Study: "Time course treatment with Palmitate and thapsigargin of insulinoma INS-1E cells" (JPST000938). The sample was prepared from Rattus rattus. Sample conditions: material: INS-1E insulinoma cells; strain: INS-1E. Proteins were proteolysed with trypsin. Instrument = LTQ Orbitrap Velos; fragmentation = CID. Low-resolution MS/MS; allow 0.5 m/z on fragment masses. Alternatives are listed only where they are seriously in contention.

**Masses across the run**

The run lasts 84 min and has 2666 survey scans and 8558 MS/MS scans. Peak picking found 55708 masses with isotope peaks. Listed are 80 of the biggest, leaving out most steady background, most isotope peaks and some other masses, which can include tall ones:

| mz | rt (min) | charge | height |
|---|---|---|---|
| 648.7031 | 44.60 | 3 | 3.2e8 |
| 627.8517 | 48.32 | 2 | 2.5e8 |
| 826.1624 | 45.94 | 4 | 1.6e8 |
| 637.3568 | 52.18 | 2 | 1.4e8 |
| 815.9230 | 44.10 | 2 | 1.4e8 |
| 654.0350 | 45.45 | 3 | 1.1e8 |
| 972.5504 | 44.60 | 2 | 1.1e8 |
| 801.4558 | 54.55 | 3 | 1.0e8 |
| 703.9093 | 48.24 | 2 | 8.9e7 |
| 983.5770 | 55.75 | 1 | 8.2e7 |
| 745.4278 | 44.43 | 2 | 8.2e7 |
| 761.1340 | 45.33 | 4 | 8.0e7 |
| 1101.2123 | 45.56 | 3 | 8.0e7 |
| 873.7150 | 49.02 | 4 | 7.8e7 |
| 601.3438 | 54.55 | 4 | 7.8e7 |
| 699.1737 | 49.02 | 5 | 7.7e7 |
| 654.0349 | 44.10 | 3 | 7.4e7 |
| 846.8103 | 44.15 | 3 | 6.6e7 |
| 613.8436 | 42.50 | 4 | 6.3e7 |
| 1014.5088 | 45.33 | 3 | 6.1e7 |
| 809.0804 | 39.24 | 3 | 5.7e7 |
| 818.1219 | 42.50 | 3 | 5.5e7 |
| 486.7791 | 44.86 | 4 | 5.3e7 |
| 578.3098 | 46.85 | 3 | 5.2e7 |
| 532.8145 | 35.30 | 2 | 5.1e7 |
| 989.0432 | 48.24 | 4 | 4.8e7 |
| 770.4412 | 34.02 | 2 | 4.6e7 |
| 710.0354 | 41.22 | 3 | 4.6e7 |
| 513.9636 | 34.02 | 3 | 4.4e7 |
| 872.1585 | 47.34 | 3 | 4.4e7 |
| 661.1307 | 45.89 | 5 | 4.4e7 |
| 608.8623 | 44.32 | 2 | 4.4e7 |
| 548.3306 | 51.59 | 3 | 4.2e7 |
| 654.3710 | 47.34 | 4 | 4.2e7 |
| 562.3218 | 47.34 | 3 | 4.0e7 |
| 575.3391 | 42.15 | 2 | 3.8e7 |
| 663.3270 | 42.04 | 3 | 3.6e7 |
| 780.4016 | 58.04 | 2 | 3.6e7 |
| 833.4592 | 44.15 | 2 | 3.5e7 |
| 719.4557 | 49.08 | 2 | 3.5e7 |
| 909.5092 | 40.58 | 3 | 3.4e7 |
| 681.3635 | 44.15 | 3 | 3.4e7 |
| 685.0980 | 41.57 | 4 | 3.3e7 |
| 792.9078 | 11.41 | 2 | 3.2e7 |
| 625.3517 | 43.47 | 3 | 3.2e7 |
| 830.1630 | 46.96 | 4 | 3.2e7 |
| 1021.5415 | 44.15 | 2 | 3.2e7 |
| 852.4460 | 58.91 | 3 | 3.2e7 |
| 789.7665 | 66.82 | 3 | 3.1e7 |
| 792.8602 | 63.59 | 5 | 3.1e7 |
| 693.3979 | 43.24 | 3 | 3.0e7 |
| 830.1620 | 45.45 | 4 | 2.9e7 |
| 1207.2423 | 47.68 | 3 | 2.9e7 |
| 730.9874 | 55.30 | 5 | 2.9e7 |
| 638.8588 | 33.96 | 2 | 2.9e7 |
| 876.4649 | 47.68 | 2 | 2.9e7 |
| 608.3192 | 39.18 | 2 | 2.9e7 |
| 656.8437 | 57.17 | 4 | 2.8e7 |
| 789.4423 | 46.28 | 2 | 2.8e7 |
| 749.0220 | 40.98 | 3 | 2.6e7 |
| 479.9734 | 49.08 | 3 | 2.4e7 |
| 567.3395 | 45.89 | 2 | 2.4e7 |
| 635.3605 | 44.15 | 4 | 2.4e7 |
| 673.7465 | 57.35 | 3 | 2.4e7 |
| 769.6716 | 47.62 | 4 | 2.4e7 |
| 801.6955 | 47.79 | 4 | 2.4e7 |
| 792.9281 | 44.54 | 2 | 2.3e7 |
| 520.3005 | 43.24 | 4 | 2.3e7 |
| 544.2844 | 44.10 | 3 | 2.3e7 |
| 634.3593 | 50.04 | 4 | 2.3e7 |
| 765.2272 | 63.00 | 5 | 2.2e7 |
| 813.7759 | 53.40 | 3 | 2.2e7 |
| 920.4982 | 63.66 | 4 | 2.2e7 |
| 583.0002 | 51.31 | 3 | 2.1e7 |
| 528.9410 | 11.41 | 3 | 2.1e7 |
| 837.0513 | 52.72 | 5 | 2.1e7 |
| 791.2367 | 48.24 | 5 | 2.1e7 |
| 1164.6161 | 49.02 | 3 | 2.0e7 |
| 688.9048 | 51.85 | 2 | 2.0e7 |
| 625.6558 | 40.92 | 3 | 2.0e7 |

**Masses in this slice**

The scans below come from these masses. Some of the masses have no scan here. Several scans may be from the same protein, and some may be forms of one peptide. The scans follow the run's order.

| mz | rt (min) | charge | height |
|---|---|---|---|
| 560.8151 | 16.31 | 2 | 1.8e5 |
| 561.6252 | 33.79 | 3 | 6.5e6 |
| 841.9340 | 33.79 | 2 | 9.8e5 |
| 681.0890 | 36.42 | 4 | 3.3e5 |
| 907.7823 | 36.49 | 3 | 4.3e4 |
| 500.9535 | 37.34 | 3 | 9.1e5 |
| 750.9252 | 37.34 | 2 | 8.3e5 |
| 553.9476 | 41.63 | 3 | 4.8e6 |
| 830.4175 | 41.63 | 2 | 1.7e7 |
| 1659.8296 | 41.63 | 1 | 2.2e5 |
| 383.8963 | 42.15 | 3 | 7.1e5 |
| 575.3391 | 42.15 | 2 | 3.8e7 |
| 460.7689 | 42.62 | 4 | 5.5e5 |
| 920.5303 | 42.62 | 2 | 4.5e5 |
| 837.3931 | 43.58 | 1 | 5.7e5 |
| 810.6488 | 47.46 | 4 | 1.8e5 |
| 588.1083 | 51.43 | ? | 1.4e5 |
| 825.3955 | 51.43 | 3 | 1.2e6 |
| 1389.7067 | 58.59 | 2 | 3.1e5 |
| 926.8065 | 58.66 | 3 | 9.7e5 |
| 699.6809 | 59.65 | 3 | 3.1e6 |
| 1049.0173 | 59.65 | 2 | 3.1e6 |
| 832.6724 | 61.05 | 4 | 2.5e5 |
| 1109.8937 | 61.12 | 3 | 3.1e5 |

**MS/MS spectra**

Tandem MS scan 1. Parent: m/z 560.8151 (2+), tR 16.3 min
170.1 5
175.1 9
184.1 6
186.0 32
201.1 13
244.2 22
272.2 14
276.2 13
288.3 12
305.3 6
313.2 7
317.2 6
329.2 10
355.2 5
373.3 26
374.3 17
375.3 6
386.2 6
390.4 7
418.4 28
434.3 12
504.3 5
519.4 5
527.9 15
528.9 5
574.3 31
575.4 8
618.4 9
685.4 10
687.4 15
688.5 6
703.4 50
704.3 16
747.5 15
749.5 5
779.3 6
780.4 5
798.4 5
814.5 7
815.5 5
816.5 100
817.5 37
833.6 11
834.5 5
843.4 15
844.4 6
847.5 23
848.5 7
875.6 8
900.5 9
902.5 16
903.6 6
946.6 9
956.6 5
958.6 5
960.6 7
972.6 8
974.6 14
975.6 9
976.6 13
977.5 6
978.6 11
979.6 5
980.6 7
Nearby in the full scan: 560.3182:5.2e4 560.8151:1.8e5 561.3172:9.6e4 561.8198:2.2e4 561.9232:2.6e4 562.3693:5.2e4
Peptide candidates:
#1 [iTRAQ8plex]-LEAEQAR (favoured, 80%)
Peak annotations:
703.4	y6
574.3	y5
418.4	b1
847.5	a5
374.3	y3
704.3	y6 isotope
747.5	b4
685.4	y6-H2O
175.1	y1
946.6	b6
618.4	b3
875.6	b5
575.4	y5 isotope
390.4	a1
375.3	y3 isotope
519.4	a2

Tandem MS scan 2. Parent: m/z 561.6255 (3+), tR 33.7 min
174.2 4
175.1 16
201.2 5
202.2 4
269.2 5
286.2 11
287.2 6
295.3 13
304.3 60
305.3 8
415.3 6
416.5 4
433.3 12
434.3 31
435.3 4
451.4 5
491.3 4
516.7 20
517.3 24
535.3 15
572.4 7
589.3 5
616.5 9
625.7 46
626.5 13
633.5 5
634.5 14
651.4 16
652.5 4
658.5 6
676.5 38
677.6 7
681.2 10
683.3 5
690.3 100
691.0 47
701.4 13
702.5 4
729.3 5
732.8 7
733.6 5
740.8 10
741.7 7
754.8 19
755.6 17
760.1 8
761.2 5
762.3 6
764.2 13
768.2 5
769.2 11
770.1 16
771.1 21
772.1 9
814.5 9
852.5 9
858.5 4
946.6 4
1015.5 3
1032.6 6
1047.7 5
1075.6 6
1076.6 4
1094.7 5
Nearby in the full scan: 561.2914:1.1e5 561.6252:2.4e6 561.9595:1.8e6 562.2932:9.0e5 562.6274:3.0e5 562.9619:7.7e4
Peptide candidates:
#1 [iTRAQ8plex]-ETVW[Dioxidation]LEREER (probable, 90%)
Peak annotations:
690.3	b8++
304.3	y2
625.7	y9++ or b7++
434.3	b1
517.3	b2-H2O
754.8	b9++
175.1	y1
535.3	b2
634.5	b3
701.4	y5-NH3
295.3	y4++
433.3	y3
286.2	y2-H2O
616.5	y9-H2O++ or b3-H2O
852.5	b4
814.5	y6-NH3
572.4	y4-NH3
415.3	y3-H2O
1094.7	b6
589.3	y4
435.3	b1 isotope
702.5	y5-NH3 isotope

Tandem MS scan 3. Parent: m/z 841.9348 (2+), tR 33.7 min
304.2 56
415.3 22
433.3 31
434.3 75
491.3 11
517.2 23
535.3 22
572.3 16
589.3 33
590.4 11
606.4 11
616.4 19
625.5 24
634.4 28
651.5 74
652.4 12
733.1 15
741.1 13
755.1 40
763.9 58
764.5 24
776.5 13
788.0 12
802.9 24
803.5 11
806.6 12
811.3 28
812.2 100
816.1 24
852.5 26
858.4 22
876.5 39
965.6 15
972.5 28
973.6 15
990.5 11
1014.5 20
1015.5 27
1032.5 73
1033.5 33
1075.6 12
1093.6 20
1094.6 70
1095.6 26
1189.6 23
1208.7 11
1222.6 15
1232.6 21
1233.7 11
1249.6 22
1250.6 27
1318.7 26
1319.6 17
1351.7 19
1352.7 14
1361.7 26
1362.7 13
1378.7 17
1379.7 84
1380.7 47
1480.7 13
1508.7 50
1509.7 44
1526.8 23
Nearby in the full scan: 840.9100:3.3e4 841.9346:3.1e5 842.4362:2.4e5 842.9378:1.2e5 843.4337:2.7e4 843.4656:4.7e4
The same neutral mass as scan 2, at another charge and at about the same time. Shared peaks include that scan's b2, b3, b4, b6, b9++, y2, y3 and y4.
Peptide candidates:
#1 [iTRAQ8plex]-ETVW[Dioxidation]LEREER (probable, 90%)
Peak annotations:
1379.7	b8
434.3	b1
1032.5	y7-NH3
1094.6	b6
304.2	y2
1508.7	b9
1380.7	b8 isotope
1509.7	b9 isotope
755.1	b9++
589.3	y4
1033.5	y7-NH3 isotope
433.3	y3
634.4	b3
1250.6	b7
852.5	b4
1361.7	b8-H2O
1095.6	b6 isotope
625.5	y9++
535.3	b2
415.3	y3-H2O
1249.6	y9
616.4	b3-H2O
572.3	y4-NH3
965.6	b5
590.4	y4 isotope
606.4	a3

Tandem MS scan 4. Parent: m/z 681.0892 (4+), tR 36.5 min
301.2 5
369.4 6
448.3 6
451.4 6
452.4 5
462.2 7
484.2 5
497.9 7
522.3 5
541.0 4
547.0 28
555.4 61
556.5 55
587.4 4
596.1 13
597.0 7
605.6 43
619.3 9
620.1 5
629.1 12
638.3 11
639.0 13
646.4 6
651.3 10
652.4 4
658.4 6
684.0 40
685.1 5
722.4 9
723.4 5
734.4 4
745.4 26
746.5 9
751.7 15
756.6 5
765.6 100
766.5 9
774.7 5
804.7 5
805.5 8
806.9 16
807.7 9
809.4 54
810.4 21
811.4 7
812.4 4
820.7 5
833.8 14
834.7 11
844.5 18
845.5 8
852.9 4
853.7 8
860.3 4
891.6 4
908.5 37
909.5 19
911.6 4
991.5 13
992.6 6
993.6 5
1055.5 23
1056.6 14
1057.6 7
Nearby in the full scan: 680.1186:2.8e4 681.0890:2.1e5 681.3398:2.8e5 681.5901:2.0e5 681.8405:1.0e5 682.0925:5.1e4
Peptide candidates:
#1 [iTRAQ8plex]-K[iTRAQ8plex]GEADGAEYHFVSAEEM[Oxidation]AR (secure, 99%)
Peak annotations:
765.6	b9++
555.4	b5++
809.4	y7
605.6	b11+++
684.0	b8++
908.5	y8
1055.5	y9
810.4	y7 isotope
909.5	y8 isotope
806.9	y14++
833.8	b10++
1056.6	y9 isotope
991.5	b13-H2O++
651.3	y5
619.3	b7++
722.4	y6
497.9	b4++
723.4	y6 isotope
522.3	y4
652.4	y5 isotope

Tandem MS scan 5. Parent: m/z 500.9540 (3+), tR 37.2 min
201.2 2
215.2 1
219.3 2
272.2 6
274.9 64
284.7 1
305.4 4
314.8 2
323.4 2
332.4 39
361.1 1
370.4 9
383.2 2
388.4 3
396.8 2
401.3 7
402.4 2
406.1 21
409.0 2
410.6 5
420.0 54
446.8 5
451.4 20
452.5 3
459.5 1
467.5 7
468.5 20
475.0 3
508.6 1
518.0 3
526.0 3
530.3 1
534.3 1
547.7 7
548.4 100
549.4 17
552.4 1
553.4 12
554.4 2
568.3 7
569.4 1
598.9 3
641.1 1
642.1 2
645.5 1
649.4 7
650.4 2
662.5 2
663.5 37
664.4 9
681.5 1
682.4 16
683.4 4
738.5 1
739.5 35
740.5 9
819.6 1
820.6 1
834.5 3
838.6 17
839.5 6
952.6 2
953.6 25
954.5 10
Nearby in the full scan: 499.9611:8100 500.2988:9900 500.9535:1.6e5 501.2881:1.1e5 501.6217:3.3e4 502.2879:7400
Peptide candidates:
#1 [iTRAQ8plex]-TFEGVDPK[iTRAQ8plex] (secure, 99%)
Peak annotations:
548.4	y2
274.9	y2++
420.0	b5++
332.4	y3++
663.5	y3
739.5	b4
953.6	b6
468.5	b6-H2O++
451.4	y1
549.4	y2 isotope
838.6	b5
682.4	b3
553.4	b2
954.5	b6 isotope
370.4	b4++
740.5	b4 isotope
401.3	y5-H2O++
839.5	b5 isotope
683.4	b3 isotope
475.0	y6++
452.5	y1 isotope
526.0	b7++
554.4	b2 isotope
819.6	y5

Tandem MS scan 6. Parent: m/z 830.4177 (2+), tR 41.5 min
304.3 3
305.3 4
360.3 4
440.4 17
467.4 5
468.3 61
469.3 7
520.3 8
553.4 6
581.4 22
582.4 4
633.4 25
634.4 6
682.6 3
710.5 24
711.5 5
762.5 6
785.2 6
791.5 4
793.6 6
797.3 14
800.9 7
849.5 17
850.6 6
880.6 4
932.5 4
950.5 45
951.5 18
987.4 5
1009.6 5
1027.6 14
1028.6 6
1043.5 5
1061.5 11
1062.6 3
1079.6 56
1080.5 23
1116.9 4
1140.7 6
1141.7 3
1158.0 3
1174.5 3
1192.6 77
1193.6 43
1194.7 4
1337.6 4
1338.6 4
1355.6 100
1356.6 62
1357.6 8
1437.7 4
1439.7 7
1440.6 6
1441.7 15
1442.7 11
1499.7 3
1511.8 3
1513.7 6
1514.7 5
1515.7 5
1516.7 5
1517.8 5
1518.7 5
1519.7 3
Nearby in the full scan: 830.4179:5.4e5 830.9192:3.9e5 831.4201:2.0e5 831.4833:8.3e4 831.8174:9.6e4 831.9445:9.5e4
Peptide candidates:
#1 [iTRAQ8plex]-YIETSELC[Carbamidomethyl]GGAR (secure, 99%)
Peak annotations:
1192.6	y11
468.3	b1
1079.6	y10
950.5	y9
1193.6	y11 isotope
633.4	y6
710.5	b3
1080.5	y10 isotope
581.4	b2
951.5	y9 isotope
849.5	y8
440.4	a1
1027.6	b6
1061.5	y10-H2O
520.3	y5
469.3	b1 isotope
1140.7	b7
1028.6	b6 isotope
553.4	a2
634.4	y6 isotope
762.5	y7
793.6	b4-H2O
850.6	y8 isotope
711.5	b3 isotope
1009.6	b6-H2O
880.6	b5-H2O
582.4	b2 isotope
932.5	y9-H2O
360.3	y4
1141.7	b7 isotope
682.6	a3

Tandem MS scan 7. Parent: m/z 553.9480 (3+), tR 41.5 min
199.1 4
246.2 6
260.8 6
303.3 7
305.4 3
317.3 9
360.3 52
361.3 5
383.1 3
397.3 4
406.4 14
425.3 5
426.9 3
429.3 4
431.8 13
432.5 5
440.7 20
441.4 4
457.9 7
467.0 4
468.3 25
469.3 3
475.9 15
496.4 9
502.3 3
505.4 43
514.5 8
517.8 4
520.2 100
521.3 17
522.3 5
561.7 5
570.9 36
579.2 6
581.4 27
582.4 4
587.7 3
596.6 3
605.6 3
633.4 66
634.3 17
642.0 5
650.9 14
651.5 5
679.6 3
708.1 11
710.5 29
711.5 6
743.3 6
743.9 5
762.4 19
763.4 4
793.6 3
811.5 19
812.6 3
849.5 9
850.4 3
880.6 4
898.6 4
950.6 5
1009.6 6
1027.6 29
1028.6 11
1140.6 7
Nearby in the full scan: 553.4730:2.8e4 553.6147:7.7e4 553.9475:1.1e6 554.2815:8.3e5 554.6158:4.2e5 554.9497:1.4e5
The same neutral mass as scan 6, at another charge and at about the same time. Recurring here: scan 6's b6, b7, y4, y5, y6, y7, y8 and y9.
Peptide candidates:
#1 [iTRAQ8plex]-YIETSELC[Carbamidomethyl]GGAR (secure, 99%)
Peak annotations:
520.2	y5
633.4	y6
360.3	y4
505.4	b6-H2O++
570.9	b7++
1027.6	b6
710.5	b3
581.4	b2
468.3	b1
811.5	b4
762.4	y7
634.3	y6 isotope
521.3	y5 isotope
475.9	y9++
650.9	b8++
406.4	b4++
708.1	b10++
1028.6	b6 isotope
849.5	y8
317.3	y6++
514.5	b6++
303.3	y3
1140.6	b7
260.8	y5++
711.5	b3 isotope
246.2	y2
1009.6	b6-H2O
361.3	y4 isotope
950.6	y9
425.3	y8++
880.6	b5-H2O
898.6	b5
763.4	y7 isotope
582.4	b2 isotope
679.6	b9++
812.6	b4 isotope
793.6	b4-H2O
502.3	y5-H2O
469.3	b1 isotope
850.4	y8 isotope

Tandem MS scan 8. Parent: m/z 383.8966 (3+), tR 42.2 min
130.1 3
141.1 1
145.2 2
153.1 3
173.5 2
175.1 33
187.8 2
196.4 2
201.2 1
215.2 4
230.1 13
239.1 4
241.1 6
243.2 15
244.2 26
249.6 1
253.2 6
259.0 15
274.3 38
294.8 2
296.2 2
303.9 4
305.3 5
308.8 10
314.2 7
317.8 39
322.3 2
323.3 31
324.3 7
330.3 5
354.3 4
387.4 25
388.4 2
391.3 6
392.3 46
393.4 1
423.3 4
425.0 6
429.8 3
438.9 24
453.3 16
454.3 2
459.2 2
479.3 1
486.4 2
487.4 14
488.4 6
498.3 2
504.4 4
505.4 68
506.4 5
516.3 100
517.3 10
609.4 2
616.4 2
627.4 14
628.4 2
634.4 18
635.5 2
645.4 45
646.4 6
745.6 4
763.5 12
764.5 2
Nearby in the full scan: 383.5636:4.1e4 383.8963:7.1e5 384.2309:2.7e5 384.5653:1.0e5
Peptide candidates:
#1 [iTRAQ8plex]-SIEEIVR (secure, 98%)
Peak annotations:
516.3	y4
505.4	b2
392.3	b1
645.4	y5
317.8	b3++
274.3	y2
175.1	y1
323.3	y5++
387.4	y3
438.9	b5++
634.4	b3
259.0	y4++
627.4	y5-H2O
487.4	b2-H2O
763.5	b4
517.3	y4 isotope
646.4	y5 isotope
506.4	b2 isotope
635.5	b3 isotope
616.4	b3-H2O
388.4	y3 isotope
764.5	b4 isotope
628.4	y5-H2O isotope
393.4	b1 isotope

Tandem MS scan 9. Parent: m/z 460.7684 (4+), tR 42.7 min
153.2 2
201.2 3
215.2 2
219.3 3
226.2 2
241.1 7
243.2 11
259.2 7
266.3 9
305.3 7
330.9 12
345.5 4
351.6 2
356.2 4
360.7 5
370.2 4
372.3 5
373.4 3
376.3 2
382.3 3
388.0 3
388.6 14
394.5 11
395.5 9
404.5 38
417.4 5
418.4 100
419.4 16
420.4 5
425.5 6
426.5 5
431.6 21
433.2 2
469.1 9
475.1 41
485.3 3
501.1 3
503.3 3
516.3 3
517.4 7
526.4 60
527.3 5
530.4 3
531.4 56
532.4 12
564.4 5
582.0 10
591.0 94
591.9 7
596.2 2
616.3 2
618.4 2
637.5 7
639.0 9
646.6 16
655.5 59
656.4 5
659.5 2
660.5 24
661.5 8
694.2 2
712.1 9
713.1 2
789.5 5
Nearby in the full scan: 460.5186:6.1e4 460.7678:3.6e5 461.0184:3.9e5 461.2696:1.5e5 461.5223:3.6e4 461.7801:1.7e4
Peptide candidates:
#1 [iTRAQ8plex]-LLEEEDSRLK[iTRAQ8plex] (secure, 99%)
Peak annotations:
418.4	b1
591.0	y7++
526.4	y6++
655.5	y8++
531.4	b2
475.1	y9+++
404.5	y4++
660.5	b3
419.4	b1 isotope
646.6	y8-H2O++
532.4	b2 isotope
330.9	b3++
394.5	y7+++
582.0	y7-H2O++
266.3	b2++
639.0	b8++
712.1	y9++
661.5	b3 isotope
564.4	y2

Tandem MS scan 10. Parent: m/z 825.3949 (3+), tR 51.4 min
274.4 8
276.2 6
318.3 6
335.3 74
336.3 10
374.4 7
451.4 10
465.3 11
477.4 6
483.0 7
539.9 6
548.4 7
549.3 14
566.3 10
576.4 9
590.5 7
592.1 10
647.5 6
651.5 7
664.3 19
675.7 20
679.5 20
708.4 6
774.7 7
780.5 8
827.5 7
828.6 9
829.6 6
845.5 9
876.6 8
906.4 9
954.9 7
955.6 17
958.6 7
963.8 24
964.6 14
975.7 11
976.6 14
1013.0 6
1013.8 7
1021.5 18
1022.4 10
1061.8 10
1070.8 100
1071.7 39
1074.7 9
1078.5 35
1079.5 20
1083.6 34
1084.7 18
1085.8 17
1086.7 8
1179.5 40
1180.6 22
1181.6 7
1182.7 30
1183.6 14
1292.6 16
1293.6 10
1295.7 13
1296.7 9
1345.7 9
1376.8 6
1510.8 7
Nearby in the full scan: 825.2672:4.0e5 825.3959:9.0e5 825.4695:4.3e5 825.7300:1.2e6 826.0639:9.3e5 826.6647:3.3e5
Peptide candidates:
#1 [iTRAQ8plex]-C[Carbamidomethyl]TLEFQVITGGHYDVDC[Carbamidomethyl]R (secure, 99%)
Peak annotations:
1070.8	b16++
335.3	y2
1179.5	y10
1078.5	y9
1083.6	b6
1182.7	b7
963.8	b14++
1180.6	y10 isotope
1079.5	y9 isotope
679.5	b3
664.3	y5
1021.5	y8
1084.7	b6 isotope
955.6	b5
1292.6	y11
1183.6	b7 isotope
549.3	y4
1295.7	b8
465.3	b1
1022.4	y8 isotope
1061.8	b16-H2O++
1293.6	y11 isotope
566.3	b2
592.1	b7++
1296.7	b8 isotope
906.4	b13++
780.5	a4
1510.8	b11
827.5	y6
651.5	a3
548.4	b2-H2O
590.5	y10++
483.0	y7++
539.9	y9++
318.3	y2-NH3
1013.0	b15++

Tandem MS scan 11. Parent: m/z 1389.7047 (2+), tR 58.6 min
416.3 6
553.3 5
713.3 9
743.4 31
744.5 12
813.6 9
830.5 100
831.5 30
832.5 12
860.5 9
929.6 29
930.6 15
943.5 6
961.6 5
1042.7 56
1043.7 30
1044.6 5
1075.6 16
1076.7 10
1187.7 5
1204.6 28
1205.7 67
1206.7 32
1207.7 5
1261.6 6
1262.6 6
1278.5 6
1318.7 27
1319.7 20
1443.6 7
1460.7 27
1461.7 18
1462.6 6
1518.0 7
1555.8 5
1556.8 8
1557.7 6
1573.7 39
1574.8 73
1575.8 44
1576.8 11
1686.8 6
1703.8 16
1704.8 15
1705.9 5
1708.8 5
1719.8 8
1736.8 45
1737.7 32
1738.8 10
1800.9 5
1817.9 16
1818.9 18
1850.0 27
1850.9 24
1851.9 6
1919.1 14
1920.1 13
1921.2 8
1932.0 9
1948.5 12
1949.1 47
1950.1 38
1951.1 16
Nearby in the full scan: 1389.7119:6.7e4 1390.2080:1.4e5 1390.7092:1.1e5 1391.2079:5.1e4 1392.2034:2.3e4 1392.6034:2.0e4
Peptide candidates:
#1 [iTRAQ8plex]-TFC[Carbamidomethyl]FTNEGQALYLVSPTEIQR (secure, 99%)
Peak annotations:
830.5	y7
1574.8	y14
1205.7	y10
1042.7	y9
1949.1	b14
1736.8	b12
1575.8	y14 isotope
1573.7	b11
1950.1	b14 isotope
1206.7	y10 isotope
1737.7	b12 isotope
743.4	y6
831.5	y7 isotope
1043.7	y9 isotope
929.6	y8
1204.6	b7
1850.0	b13
1460.7	b10
1318.7	y11
1850.9	b13 isotope
1319.7	y11 isotope
1818.9	y16 isotope
1461.7	b10 isotope
1817.9	y16
1703.8	y15
1075.6	b6
930.6	y8 isotope
1704.8	y15 isotope
1919.1	y17
1920.1	y17 isotope
744.5	y6 isotope
1076.7	b6 isotope
860.5	b4
813.6	y7-NH3
713.3	b3
1932.0	b14-NH3
1719.8	b12-NH3
1518.0	y13
1443.6	b10-NH3
1261.6	b8
1262.6	b8 isotope
1686.8	y15-NH3
943.5	b5-H2O
416.3	y3
961.6	b5
553.3	b2
1555.8	b11-H2O
1708.8	a12
1800.9	y16-NH3

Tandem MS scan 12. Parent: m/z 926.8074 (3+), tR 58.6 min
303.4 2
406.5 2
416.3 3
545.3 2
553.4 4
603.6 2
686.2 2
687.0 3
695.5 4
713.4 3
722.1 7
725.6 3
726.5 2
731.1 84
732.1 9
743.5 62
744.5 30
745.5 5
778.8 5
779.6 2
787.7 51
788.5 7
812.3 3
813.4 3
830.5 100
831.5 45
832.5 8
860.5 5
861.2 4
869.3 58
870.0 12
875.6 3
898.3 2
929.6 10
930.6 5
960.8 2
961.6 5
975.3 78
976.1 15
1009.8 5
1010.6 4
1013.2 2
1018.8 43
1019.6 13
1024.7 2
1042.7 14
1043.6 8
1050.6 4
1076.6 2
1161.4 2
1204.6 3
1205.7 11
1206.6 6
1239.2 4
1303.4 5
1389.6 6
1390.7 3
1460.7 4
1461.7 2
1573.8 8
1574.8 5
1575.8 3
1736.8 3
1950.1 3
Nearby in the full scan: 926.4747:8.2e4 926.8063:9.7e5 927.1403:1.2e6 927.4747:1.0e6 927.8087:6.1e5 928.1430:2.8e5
The same neutral mass as scan 11, at another charge and at about the same time. The peaks in common include that scan's b11, b12, y3, y6, y7, y8, y9 and y10.
Peptide candidates:
#1 [iTRAQ8plex]-TFC[Carbamidomethyl]FTNEGQALYLVSPTEIQR (secure, 99%)
Peak annotations:
830.5	y7
731.1	b10++
975.3	b14++
743.5	y6
869.3	b12++
787.7	b11++
831.5	y7 isotope
1018.8	b15++
744.5	y6 isotope
1042.7	y9
1205.7	y10
929.6	y8
1043.6	y9 isotope
1573.8	b11
722.1	b10-H2O++
1389.6	b9
1206.6	y10 isotope
860.5	b4
930.6	y8 isotope
961.6	b5
1574.8	b11 isotope
1460.7	b10
553.4	b2
1390.7	b9 isotope
416.3	y3
1736.8	b12
1204.6	b7
713.4	b3
545.3	y4
603.6	y10++
1461.7	b10 isotope

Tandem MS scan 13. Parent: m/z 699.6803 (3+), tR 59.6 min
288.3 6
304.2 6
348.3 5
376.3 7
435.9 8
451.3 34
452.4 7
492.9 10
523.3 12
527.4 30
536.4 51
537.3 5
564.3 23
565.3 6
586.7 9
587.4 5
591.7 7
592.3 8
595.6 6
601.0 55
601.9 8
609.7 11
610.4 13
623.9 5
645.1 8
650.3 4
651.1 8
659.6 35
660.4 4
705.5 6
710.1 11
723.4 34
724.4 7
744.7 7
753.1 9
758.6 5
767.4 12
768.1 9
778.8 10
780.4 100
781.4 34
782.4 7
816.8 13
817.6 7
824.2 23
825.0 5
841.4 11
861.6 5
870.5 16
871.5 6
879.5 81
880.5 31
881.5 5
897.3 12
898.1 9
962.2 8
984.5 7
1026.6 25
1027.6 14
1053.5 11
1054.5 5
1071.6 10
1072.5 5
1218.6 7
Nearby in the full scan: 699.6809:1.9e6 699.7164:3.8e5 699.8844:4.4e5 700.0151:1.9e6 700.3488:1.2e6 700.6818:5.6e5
Peptide candidates:
#1 [iTRAQ8plex]-AM[Oxidation]SIM[Oxidation]NSFVTDIFER (secure, 99%)
Peak annotations:
780.4	y6
879.5	y7
601.0	b8-H2O++
536.4	b7++
659.6	b9++
451.3	y3
723.4	b4
781.4	y6 isotope
880.5	y7 isotope
527.4	b7-H2O++
1026.6	y8
824.2	b12++
564.3	y4
870.5	b5
1027.6	y8 isotope
610.4	b3
523.3	b2
767.4	b11++
897.3	b13++
710.1	b10++
609.7	b8++
1053.5	b7-H2O
1071.6	b7
492.9	b6++
592.3	b3-H2O
962.2	b14++
452.4	y3 isotope
376.3	b1
724.4	b4 isotope
984.5	b6
744.7	y12++
1218.6	b8
871.5	b5 isotope
304.2	y2
705.5	b4-H2O
565.3	y4 isotope
758.6	b11-H2O++
1072.5	b7 isotope
861.6	y14++
348.3	a1

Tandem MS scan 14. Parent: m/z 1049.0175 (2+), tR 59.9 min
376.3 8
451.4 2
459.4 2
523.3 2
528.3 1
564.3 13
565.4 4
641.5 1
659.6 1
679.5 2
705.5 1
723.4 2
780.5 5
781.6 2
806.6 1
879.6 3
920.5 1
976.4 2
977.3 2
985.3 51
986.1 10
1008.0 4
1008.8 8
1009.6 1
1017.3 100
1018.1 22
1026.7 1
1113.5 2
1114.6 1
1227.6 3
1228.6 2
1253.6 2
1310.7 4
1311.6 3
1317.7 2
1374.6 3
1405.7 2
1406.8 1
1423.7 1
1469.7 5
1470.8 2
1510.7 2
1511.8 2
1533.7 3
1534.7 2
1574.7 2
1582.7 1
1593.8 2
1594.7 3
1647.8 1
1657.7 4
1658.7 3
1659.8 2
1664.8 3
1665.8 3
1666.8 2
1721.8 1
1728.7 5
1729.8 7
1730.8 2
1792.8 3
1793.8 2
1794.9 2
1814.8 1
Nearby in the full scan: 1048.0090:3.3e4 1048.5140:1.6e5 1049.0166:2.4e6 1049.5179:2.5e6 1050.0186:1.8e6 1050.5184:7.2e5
Same neutral mass as scan 13, in a different charge state and at about the same time. The peaks in common include that scan's b1, b2, b4, y4, y6 and y7.
Peptide candidates:
#1 [iTRAQ8plex]-AM[Oxidation]SIM[Oxidation]NSFVTDIFER (secure, 99%)
Peak annotations:
564.3	y4
376.3	b1
1469.7	y12-H2O
780.5	y6
565.4	y4 isotope
1227.6	y10
879.6	y7
1533.7	b11
1374.6	y11
1574.7	y13
1113.5	y9
523.3	b2
1228.6	y10 isotope
723.4	b4
1534.7	b11 isotope
1317.7	b9
781.6	y6 isotope
1114.6	y9 isotope
705.5	b4-H2O

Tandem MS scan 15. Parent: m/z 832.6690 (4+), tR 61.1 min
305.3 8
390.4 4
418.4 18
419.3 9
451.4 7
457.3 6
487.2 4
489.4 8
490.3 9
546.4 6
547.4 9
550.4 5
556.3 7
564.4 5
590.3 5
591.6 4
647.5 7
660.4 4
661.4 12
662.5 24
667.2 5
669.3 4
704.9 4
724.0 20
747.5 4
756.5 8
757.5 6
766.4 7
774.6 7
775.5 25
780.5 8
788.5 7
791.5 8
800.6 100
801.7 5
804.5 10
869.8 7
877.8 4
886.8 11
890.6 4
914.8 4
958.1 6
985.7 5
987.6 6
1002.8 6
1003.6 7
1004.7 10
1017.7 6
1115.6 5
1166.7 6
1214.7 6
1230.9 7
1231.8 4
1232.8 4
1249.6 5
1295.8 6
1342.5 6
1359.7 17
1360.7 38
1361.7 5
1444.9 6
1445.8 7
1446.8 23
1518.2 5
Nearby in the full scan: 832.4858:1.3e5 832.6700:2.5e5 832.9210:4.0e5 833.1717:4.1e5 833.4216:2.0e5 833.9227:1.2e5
Peptide candidates:
#1 [iTRAQ8plex]-HIQEW[Dioxidation]GPFDLVIGGSPC[Carbamidomethyl]NDLSIVNPAR (outside chance, 35%)
Peak annotations:
1446.8	b9
724.0	b9++
886.8	b12++
756.5	y7
780.5	b10++
869.8	y8
556.3	y5
457.3	y4
1166.7	b7-H2O
1115.6	b17++

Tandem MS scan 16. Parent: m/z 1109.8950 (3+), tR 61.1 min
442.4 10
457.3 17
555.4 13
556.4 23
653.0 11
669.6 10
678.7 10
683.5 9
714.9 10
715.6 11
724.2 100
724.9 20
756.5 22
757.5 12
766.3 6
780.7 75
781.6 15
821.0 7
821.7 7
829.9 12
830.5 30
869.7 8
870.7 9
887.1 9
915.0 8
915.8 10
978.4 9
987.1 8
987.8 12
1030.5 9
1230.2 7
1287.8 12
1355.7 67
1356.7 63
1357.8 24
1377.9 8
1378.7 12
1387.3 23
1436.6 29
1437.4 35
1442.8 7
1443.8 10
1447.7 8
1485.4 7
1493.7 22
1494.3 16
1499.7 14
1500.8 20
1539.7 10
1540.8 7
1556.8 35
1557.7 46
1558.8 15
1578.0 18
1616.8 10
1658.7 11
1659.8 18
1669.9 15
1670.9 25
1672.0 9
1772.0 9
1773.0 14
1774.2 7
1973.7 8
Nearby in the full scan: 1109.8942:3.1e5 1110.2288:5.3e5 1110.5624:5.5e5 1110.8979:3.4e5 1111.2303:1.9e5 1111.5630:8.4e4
Peptide candidates:
#1 [iTRAQ8plex]-HIQEW[Dioxidation]GPFDLVIGGSPC[Carbamidomethyl]NDLSIVNPAR (probable, 85%)
Peak annotations:
724.2	b9++
780.7	b10++
1355.7	y12
1356.7	y12 isotope
1556.8	y15
1436.6	b23++
556.4	y5
1493.7	b24++
756.5	y7
457.3	y4
1669.9	y16
1499.7	y14
555.4	b2
757.5	y7 isotope
829.9	b11++
442.4	b1
669.6	y6
1443.8	y26++
1539.7	y15-NH3
683.5	b3
1772.0	b12
1030.5	b5
1377.9	b22-H2O++
987.1	b15++
915.0	b13++
869.7	y8
821.0	b11-H2O++
1540.8	y15-NH3 isotope
1442.8	y13
1230.2	b19++

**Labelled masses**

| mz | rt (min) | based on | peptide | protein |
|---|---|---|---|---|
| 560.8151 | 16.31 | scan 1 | [iTRAQ8plex]-LEAEQAR (uncertain) | Map7, if the peptide is right |
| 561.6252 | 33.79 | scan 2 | [iTRAQ8plex]-ETVW[Dioxidation]LEREER | Map7 |
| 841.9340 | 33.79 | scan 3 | [iTRAQ8plex]-ETVW[Dioxidation]LEREER | Map7 |
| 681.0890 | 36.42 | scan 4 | [iTRAQ8plex]-K[iTRAQ8plex]GEADGAEYHFVSAEEM[Oxidation]AR | Mpp1 |
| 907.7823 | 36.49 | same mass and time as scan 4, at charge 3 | [iTRAQ8plex]-K[iTRAQ8plex]GEADGAEYHFVSAEEM[Oxidation]AR | Mpp1 |
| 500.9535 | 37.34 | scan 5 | [iTRAQ8plex]-TFEGVDPK[iTRAQ8plex] | Gdi2 |
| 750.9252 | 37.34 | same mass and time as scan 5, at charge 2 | [iTRAQ8plex]-TFEGVDPK[iTRAQ8plex] | Gdi2 |
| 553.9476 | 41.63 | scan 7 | [iTRAQ8plex]-YIETSELC[Carbamidomethyl]GGAR | Dnm1l |
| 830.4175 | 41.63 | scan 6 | [iTRAQ8plex]-YIETSELC[Carbamidomethyl]GGAR | Dnm1l |
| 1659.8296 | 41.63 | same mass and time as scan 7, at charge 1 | [iTRAQ8plex]-YIETSELC[Carbamidomethyl]GGAR | Dnm1l |
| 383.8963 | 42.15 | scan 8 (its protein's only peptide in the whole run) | [iTRAQ8plex]-SIEEIVR | Fen1 (rests on one peptide) |
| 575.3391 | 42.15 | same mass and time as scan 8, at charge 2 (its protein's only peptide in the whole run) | [iTRAQ8plex]-SIEEIVR | Fen1 (rests on one peptide) |
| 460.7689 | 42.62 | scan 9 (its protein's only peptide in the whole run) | [iTRAQ8plex]-LLEEEDSRLK[iTRAQ8plex] | Ccdc124 (rests on one peptide) |
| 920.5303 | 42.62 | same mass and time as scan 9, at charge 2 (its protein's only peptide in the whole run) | [iTRAQ8plex]-LLEEEDSRLK[iTRAQ8plex] | Ccdc124 (rests on one peptide) |
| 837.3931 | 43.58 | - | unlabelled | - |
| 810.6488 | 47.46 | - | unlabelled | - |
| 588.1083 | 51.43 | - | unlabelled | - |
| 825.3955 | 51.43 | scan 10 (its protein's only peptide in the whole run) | [iTRAQ8plex]-C[Carbamidomethyl]TLEFQVITGGHYDVDC[Carbamidomethyl]R | Tmed7 (rests on one peptide) |
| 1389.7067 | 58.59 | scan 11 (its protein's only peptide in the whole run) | [iTRAQ8plex]-TFC[Carbamidomethyl]FTNEGQALYLVSPTEIQR | Stxbp5l (rests on one peptide) |
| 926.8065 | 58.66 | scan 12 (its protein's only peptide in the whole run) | [iTRAQ8plex]-TFC[Carbamidomethyl]FTNEGQALYLVSPTEIQR | Stxbp5l (rests on one peptide) |
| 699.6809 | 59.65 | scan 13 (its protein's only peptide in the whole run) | [iTRAQ8plex]-AM[Oxidation]SIM[Oxidation]NSFVTDIFER | H2bc1 (rests on one peptide) |
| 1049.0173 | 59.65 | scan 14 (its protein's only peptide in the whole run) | [iTRAQ8plex]-AM[Oxidation]SIM[Oxidation]NSFVTDIFER | H2bc1 (rests on one peptide) |
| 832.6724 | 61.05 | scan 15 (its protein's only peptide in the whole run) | [iTRAQ8plex]-HIQEW[Dioxidation]GPFDLVIGGSPC[Carbamidomethyl]NDLSIVNPAR (only a guess) | Dnmt3a, if the peptide is right (rests on one peptide) |
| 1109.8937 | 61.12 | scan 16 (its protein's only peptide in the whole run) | [iTRAQ8plex]-HIQEW[Dioxidation]GPFDLVIGGSPC[Carbamidomethyl]NDLSIVNPAR | Dnmt3a (rests on one peptide) |